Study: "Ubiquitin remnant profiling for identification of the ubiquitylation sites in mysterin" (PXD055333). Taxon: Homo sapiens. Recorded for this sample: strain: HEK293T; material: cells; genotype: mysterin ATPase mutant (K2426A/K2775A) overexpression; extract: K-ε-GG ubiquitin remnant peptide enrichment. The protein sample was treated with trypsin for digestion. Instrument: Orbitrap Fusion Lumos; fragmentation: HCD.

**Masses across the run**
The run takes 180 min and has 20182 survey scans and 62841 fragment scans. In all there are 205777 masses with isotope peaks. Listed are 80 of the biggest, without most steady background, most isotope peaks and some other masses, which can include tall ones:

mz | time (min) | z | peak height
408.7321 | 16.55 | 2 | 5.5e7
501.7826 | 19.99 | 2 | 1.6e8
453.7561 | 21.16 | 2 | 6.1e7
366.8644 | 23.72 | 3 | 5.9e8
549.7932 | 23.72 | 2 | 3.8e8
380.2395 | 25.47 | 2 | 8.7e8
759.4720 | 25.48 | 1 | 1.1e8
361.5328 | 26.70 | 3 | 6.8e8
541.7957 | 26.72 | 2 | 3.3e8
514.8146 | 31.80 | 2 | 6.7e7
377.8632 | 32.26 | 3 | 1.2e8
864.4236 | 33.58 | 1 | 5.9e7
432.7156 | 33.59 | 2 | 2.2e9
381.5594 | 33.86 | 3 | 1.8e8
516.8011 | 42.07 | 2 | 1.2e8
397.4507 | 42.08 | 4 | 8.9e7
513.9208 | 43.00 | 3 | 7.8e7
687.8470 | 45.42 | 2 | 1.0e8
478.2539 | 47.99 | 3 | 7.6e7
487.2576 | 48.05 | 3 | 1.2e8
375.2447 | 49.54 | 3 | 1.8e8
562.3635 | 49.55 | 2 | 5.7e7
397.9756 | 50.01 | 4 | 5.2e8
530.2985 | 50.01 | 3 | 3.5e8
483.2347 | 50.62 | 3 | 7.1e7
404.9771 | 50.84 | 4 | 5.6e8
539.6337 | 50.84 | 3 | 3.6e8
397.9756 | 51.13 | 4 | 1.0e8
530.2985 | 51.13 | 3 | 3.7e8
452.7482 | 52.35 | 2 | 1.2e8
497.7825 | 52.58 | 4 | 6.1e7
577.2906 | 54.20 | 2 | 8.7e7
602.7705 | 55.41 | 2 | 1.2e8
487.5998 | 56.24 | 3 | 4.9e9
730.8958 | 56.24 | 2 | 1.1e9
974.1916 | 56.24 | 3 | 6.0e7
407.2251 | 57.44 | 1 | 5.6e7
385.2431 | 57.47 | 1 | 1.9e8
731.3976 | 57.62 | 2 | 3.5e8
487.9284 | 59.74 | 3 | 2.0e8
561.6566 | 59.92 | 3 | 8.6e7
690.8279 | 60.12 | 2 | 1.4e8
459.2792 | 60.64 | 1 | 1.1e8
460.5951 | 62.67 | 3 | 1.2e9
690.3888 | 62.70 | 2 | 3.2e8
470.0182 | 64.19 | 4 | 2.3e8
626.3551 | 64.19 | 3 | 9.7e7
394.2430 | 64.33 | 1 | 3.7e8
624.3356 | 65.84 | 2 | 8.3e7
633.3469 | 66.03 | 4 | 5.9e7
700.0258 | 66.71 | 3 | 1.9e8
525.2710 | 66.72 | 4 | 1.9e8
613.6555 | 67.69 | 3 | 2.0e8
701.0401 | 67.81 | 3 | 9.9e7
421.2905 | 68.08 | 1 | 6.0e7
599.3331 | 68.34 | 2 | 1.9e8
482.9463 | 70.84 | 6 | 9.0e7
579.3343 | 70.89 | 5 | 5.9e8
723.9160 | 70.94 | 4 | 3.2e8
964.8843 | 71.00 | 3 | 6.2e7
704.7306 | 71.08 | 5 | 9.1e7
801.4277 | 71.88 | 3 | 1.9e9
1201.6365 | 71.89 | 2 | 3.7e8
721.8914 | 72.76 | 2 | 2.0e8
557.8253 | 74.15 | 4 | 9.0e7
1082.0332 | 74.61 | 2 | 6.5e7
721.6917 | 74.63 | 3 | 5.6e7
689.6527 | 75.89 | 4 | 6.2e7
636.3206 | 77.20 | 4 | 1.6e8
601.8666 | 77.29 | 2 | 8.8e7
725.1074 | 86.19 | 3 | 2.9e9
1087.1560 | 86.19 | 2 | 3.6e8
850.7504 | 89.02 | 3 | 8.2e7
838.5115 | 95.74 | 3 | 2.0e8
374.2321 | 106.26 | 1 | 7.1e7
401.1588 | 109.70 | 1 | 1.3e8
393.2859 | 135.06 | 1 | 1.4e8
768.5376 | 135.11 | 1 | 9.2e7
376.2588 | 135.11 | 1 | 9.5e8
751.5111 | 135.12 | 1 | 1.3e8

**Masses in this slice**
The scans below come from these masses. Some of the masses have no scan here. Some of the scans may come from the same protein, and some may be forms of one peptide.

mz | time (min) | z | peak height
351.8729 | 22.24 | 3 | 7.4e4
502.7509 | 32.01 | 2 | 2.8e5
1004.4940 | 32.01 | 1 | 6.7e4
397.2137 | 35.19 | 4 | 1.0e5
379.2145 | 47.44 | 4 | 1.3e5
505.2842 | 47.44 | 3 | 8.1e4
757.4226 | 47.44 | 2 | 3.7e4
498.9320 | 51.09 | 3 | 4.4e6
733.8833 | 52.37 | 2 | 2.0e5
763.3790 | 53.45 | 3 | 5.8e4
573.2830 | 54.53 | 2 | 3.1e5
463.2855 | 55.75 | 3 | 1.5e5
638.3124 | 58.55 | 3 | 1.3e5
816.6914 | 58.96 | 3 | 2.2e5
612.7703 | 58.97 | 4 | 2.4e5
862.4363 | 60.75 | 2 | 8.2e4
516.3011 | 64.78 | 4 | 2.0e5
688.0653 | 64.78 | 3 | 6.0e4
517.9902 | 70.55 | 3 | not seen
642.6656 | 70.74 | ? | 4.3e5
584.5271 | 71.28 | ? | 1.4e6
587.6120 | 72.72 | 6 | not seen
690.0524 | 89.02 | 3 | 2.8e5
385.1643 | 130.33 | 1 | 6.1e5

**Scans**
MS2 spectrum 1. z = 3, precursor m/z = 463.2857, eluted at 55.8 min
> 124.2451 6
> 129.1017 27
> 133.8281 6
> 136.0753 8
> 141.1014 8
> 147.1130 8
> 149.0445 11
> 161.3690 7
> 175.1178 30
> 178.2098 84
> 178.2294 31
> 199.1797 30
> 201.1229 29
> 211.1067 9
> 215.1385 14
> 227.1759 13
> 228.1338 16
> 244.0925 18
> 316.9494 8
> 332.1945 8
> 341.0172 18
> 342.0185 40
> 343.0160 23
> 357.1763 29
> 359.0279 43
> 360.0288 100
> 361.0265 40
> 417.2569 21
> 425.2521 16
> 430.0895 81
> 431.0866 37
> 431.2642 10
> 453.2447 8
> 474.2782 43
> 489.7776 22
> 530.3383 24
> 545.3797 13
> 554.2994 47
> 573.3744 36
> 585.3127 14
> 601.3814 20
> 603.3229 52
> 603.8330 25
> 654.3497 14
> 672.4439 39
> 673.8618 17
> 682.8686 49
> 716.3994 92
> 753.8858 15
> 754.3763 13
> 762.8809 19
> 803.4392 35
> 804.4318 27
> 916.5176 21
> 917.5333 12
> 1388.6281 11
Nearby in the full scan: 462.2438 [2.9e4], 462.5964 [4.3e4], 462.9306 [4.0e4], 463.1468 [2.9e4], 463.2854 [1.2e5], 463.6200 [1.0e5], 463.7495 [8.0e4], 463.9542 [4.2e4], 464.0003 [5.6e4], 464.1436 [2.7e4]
First choice: KIIAFVLEGK[+114.0429]R
Probability correct: 99%
What each peak is: y1 (175.1178), internal IAF (332.1945), y2 (417.2569), internal IAFV (431.2642), y3 (474.2782), a5 (545.3797), b5 (573.3744), y4-H2O (585.3127), y4 (603.3229), b6 (672.4439), y5 (716.3994)

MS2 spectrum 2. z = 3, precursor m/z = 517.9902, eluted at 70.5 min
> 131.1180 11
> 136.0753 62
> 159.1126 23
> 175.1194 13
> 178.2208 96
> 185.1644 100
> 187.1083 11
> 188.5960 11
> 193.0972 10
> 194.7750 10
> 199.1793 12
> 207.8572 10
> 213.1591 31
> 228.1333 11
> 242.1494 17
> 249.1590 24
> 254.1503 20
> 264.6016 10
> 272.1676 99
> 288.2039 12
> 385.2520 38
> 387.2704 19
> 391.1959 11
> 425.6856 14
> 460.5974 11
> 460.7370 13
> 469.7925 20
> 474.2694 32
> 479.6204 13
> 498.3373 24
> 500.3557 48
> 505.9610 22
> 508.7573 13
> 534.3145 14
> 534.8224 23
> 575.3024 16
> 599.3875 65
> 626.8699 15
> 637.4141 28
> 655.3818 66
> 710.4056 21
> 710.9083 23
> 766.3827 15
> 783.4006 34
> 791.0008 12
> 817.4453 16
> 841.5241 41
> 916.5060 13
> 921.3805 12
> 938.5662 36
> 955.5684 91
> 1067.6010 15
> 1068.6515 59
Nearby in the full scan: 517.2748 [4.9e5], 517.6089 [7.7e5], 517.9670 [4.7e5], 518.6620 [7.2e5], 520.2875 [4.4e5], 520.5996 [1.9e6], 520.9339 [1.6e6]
First choice: VLSAIINK[+114.0429]TIIPR
Probability correct: 99%
What each peak is: y1 (175.1194), a2 (185.1644), b2 (213.1591), y2 (272.1676), y3 (385.2520), y4 (498.3373), y8++ (534.8224), y5 (599.3875), y6 (841.5241), y7 (955.5684), y8 (1068.6515)

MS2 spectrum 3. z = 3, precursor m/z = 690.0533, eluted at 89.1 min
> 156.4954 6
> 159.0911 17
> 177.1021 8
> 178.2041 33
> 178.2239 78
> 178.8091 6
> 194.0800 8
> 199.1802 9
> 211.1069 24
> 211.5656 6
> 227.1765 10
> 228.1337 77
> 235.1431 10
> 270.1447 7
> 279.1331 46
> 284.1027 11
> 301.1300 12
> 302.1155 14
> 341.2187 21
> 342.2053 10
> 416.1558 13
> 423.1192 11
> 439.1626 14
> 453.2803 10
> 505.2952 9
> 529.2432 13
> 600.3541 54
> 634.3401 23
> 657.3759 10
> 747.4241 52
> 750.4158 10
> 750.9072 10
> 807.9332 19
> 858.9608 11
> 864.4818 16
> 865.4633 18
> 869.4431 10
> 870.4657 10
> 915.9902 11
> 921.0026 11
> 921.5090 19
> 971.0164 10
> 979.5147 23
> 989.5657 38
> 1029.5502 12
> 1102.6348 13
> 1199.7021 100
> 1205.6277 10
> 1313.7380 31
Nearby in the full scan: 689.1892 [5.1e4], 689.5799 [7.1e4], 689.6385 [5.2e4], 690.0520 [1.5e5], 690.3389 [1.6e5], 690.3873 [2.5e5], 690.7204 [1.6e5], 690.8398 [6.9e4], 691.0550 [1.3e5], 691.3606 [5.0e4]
First choice: VQLIDWNPLK[+114.0429]LESTGLK
Probability correct: 99%
What each peak is: imm(W) (159.0911), internal LI-CO (199.1802), b2-NH3 (211.1069), internal LI (227.1765), b2 (228.1337), internal WN (301.1300), internal DW (302.1155), b3 (341.2187), internal LID (342.2053), internal DWN (416.1558), internal PLK[+114.0429] (453.2803), y5 (505.2952), internal IDWN (529.2432), y10++ (600.3541), y6 (634.3401), y11++ (657.3759), y7 (747.4241), y12++ (750.4158), y13++ (807.9332), y14++ (864.4818), b7 (869.4431), y15++ (921.0026), y15++ 13C (921.5090), y8 (989.5657), y9 (1102.6348), y10 (1199.7021), y11 (1313.7380)

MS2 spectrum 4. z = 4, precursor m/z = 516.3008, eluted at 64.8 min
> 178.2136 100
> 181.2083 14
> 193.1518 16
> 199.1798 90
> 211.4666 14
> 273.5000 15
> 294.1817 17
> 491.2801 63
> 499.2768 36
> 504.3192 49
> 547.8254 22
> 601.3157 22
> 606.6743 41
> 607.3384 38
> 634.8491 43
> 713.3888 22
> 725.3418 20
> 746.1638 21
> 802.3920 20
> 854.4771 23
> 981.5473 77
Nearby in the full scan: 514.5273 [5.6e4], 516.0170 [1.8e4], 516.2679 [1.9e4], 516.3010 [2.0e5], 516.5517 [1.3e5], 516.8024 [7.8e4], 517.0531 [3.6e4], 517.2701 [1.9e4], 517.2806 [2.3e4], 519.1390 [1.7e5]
First choice: LLQSGGAK[+114.0429]VLPGHSVPLFK
Probability correct: 90%
What each peak is: a2 (199.1798), y2 (294.1817), y9++ (491.2801), y4 (504.3192), y10++ (547.8254), y16++ (854.4771), y9 (981.5473)

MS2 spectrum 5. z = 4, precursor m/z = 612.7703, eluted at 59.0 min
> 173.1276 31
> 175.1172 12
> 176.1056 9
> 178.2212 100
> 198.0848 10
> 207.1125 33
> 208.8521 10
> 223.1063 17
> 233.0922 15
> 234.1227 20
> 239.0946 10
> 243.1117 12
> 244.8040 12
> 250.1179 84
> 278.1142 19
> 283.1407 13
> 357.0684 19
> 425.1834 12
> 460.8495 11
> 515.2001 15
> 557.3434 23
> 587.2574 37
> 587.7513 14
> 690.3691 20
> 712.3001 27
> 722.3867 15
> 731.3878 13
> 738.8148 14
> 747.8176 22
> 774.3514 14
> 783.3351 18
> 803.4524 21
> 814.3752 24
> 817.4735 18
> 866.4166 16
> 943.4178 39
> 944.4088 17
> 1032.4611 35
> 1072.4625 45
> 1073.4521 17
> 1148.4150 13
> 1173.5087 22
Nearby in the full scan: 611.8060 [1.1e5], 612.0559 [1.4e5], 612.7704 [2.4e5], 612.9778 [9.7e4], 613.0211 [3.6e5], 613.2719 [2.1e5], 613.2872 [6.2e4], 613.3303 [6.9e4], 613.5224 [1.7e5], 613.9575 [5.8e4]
First choice: NYFTDK[+114.0429]AASYTEEDENHTAK
Probability correct: 90%
What each peak is: a2 (250.1179), b2 (278.1142), b3 (425.1834), y10++ (587.2574), y12++ (712.3001), y13-H2O++ (738.8148), y13++ (747.8176), y14++ (783.3351), y7 (814.3752), y8 (943.4178), y9 (1072.4625), y10 (1173.5087)

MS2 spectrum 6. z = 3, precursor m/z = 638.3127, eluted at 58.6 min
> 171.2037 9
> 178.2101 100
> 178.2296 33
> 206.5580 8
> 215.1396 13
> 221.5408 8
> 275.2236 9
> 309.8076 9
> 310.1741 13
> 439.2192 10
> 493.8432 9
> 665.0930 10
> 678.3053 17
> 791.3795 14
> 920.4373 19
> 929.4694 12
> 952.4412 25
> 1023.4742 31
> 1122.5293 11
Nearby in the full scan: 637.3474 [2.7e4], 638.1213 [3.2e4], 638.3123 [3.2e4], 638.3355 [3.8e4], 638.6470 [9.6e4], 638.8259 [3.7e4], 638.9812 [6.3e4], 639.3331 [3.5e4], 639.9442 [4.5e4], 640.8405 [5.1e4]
First choice: GC[+57.0215]FK[+114.0429]AIVAGDQNVEYK
Probability correct: 90%
What each peak is: y2 (310.1741), y3 (439.2192), b5 (678.3053), b6 (791.3795), y8 (952.4412), y9 (1023.4742), y10 (1122.5293)

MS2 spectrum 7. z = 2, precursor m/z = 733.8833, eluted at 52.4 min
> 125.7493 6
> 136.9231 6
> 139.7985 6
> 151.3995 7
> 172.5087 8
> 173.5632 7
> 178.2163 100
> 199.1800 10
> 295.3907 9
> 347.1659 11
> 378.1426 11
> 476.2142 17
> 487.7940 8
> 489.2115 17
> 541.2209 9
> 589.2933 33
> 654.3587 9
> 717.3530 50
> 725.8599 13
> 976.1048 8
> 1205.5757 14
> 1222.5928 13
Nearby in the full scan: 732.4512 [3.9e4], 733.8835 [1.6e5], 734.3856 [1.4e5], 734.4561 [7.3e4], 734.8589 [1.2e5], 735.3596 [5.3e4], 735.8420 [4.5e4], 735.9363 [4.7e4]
First choice: no confident match

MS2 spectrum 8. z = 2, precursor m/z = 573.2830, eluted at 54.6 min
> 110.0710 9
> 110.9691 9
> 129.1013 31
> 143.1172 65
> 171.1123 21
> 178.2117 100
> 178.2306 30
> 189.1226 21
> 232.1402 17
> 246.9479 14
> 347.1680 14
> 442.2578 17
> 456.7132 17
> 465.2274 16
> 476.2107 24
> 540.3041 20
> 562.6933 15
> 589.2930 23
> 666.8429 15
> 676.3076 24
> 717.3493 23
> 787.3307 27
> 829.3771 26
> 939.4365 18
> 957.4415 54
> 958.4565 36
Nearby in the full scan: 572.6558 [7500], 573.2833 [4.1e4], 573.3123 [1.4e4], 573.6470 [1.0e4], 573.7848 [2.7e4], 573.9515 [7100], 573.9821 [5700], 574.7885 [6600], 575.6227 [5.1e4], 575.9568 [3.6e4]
First choice: not identified

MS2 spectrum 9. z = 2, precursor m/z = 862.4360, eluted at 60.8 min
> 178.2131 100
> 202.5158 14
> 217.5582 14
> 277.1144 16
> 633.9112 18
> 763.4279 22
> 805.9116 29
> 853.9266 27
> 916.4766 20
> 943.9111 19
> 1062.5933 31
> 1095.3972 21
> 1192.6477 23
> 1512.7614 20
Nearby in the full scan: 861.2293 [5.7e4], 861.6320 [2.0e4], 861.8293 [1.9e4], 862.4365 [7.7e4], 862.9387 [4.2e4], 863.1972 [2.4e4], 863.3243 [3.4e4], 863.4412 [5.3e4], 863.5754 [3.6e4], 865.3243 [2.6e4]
First choice: NPSSFEGK[+114.0429]GPLSYVK
Probability correct: 60%
What each peak is: y7 (763.4279), precursor-NH3++ (853.9266), y9 (1062.5933), y13 (1512.7614)

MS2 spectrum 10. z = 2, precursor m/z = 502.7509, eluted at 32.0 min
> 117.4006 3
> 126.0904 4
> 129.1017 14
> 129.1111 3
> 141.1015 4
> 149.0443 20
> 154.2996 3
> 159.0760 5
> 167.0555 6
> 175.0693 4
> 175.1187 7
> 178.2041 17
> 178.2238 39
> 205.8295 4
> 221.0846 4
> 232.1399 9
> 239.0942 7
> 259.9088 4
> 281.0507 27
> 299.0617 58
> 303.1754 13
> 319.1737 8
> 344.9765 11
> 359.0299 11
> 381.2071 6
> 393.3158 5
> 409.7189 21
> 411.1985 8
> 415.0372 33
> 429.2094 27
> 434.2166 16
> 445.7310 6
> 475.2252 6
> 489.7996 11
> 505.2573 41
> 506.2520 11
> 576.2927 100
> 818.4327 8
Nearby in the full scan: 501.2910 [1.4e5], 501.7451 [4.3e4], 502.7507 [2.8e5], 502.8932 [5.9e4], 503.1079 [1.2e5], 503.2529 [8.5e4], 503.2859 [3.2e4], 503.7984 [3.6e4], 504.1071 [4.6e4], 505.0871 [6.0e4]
First choice: DAK[+114.0429]AAMAGR
Probability correct: 99%
What each peak is: a2 (159.0760), y1 (175.1187), y2 (232.1399), y3 (303.1754), y7++ (409.7189), b3-H2O (411.1985), b3 (429.2094), y4 (434.2166), y5 (505.2573), y6 (576.2927), y7 (818.4327)

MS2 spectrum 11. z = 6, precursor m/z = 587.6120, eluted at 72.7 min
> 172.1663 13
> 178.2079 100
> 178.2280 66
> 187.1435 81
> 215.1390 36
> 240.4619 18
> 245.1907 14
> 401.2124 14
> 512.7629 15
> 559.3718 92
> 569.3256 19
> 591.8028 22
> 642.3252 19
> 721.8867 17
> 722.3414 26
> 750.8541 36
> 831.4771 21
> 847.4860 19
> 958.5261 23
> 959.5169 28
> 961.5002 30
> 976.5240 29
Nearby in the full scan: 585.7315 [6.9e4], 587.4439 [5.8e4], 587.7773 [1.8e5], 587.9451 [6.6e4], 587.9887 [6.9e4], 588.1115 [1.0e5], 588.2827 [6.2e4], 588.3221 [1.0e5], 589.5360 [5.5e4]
First choice: unidentified

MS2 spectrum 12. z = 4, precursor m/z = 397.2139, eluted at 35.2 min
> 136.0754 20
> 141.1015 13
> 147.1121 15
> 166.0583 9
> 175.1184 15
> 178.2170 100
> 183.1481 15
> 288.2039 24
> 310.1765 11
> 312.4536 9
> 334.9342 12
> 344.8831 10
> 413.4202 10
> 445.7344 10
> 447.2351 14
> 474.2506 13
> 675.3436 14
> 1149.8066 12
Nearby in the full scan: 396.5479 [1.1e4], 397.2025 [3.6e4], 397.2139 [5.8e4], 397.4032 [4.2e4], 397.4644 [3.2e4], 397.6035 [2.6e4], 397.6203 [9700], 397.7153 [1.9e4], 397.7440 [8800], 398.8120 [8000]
First choice: K[+114.0429]PIGADSKEVHYK
Probability correct: 75%
Could also be: KPIGADSK[+114.0429]EVHYK (confidence 15%)
What each peak is under the best match: imm(Y) (136.0754), y1 (147.1121), y2 (310.1765), y7++ (445.7344), y3 (447.2351), y5 (675.3436)

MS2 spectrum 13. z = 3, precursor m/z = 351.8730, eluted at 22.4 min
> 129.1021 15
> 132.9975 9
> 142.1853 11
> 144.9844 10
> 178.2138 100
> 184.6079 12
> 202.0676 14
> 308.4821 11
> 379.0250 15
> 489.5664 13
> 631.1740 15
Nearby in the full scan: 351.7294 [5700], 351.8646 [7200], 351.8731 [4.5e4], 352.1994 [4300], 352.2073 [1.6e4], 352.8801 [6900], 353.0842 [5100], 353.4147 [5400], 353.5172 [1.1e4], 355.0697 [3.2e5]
First choice: no peptide assigned

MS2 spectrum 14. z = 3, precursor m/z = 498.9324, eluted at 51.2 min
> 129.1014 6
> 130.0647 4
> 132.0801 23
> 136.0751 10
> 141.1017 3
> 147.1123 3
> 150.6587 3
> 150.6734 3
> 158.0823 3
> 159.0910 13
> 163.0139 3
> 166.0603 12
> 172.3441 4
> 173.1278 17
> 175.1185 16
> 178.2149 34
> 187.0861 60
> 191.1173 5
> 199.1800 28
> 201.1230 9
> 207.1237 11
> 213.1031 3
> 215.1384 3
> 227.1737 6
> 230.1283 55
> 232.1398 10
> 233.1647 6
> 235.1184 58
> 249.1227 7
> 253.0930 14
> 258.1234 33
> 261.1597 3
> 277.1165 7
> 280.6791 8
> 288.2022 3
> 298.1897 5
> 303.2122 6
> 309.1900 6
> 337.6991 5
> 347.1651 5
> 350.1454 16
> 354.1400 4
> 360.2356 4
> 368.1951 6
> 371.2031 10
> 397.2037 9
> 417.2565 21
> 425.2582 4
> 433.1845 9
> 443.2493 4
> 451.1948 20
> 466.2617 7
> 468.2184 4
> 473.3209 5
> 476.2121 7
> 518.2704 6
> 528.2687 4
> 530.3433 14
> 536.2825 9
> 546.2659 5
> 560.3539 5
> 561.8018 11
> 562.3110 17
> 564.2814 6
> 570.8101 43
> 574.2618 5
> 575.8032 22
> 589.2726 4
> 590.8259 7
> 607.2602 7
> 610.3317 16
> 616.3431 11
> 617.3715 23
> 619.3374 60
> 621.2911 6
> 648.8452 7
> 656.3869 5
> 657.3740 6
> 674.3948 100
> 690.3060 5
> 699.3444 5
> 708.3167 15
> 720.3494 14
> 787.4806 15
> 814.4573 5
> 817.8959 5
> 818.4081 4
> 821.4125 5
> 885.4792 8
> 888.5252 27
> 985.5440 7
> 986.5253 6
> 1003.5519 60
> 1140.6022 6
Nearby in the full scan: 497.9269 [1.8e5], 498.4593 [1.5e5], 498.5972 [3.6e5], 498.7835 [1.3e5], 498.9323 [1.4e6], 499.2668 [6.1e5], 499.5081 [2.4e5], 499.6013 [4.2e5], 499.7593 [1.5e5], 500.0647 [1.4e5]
First choice: AWPHDTIGSLK[+114.0429]R
Probability correct: 99%
What each peak is: imm(W) (159.0910), internal SL-CO (173.1278), y1 (175.1185), internal SL (201.1230), internal PH-CO (207.1237), internal TI (215.1384), a2 (230.1283), internal PH (235.1184), internal HD (253.0930), b2 (258.1234), y4++ (309.1900), y5++ (337.6991), internal PHD (350.1454), internal HDT (354.1400), y2 (417.2565), internal PHDT (451.1948), y3 (530.3433), y9-H2O++ (561.8018), internal PHDTI (564.2814), y9++ (570.8101), b5 (607.2602), y10-H2O++ (610.3317), y4 (617.3715), y10++ (619.3374), y5-H2O (656.3869), y5-NH3 (657.3740), y5 (674.3948), b6-H2O (690.3060), b6 (708.3167), y6 (787.4806), y7 (888.5252), y8-H2O (985.5440), y8-NH3 (986.5253), y8 (1003.5519), y9 (1140.6022)

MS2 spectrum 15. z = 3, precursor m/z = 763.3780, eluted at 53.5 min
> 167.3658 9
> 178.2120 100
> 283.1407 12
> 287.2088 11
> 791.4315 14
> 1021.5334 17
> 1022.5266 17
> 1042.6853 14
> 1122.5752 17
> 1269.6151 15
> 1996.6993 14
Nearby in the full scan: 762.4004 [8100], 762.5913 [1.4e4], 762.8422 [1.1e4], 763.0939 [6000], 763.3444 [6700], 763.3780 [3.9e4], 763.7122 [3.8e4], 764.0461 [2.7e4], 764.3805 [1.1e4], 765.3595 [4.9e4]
First choice: ATQFTGATGAIM[+15.9949]TTETTK[+114.0429]TAR
Probability correct: 60%
What each peak is: b3-H2O (283.1407), y6 (791.4315), y8 (1021.5334), y9 (1122.5752), y10 (1269.6151)

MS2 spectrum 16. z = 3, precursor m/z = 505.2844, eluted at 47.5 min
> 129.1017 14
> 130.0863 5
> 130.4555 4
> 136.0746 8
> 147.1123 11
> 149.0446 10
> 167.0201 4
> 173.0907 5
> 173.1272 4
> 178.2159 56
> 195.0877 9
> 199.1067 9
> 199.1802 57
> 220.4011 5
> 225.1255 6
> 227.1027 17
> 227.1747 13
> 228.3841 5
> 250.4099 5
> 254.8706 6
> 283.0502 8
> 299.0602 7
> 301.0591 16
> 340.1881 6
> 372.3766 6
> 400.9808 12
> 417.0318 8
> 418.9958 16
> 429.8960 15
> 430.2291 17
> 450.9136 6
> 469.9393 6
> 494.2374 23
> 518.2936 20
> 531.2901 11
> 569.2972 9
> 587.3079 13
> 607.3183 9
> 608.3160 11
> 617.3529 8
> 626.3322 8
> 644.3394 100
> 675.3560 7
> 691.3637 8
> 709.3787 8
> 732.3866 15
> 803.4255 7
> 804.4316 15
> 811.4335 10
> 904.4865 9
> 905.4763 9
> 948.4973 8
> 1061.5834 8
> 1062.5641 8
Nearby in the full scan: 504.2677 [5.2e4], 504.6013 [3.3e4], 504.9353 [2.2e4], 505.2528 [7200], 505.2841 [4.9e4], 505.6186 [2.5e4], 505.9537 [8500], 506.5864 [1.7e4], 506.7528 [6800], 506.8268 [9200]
First choice: LLPELHK[+114.0429]TGTYK
Probability correct: 99%
What each peak is: y1-H2O (129.1017), y1-NH3 (130.0863), imm(Y) (136.0746), y1 (147.1123), a2 (199.1802), b2 (227.1747), internal LPE (340.1881), y10+++ (429.8960), y10+++ 13C (430.2291), y8++ (531.2901), y5 (569.2972), y9-NH3++ (587.3079), y10++ (644.3394), b11-H2O++ (675.3560), y6 (811.4335), y7 (948.4973), y8 (1061.5834)

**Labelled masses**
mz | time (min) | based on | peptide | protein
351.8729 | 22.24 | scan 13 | unassigned | -
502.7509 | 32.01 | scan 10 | DAK[+114.0429]AAMAGR | AASDHPPT
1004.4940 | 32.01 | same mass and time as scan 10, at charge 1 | DAK[+114.0429]AAMAGR | AASDHPPT
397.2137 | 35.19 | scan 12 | K[+114.0429]PIGADSKEVHYK (site uncertain) | FHL1
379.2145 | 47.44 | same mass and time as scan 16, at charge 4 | LLPELHK[+114.0429]TGTYK | SLC27A4
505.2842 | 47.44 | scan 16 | LLPELHK[+114.0429]TGTYK | SLC27A4
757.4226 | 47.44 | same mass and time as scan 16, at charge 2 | LLPELHK[+114.0429]TGTYK | SLC27A4
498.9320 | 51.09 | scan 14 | AWPHDTIGSLK[+114.0429]R | TMUB1
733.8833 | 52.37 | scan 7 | unassigned | -
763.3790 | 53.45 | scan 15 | ATQFTGATGAIM[+15.9949]TTETTK[+114.0429]TAR (uncertain) | DSG2, if the peptide is right
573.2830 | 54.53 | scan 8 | unassigned | -
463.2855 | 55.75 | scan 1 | KIIAFVLEGK[+114.0429]R | TGOLN2
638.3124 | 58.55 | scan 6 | GC[+57.0215]FK[+114.0429]AIVAGDQNVEYK | FHL1
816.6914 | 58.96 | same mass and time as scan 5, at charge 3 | NYFTDK[+114.0429]AASYTEEDENHTAK | DSG2
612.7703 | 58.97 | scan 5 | NYFTDK[+114.0429]AASYTEEDENHTAK | DSG2
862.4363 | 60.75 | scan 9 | NPSSFEGK[+114.0429]GPLSYVK (uncertain) | SC5D, if the peptide is right
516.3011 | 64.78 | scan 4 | LLQSGGAK[+114.0429]VLPGHSVPLFK | TOPBP1
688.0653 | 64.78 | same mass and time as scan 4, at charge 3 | LLQSGGAK[+114.0429]VLPGHSVPLFK | TOPBP1
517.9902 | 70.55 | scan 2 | VLSAIINK[+114.0429]TIIPR | GCFC2
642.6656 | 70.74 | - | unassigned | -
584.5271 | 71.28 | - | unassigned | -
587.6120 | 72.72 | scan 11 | unassigned | -
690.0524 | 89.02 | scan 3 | VQLIDWNPLK[+114.0429]LESTGLK | GCFC2
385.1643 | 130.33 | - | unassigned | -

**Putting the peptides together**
- Scans 2 and 3: 2 peptides of Intron Large complex component GCFC2 (GCFC2, P16383). These scans cover residues 504-520 and 549-561 of its 781 residues.
- Scans 6 and 12: 2 peptides of Four and a half LIM domains protein 1 (FHL1, Q13642). These scans cover residues 45-57 and 103-118 of its 323 residues.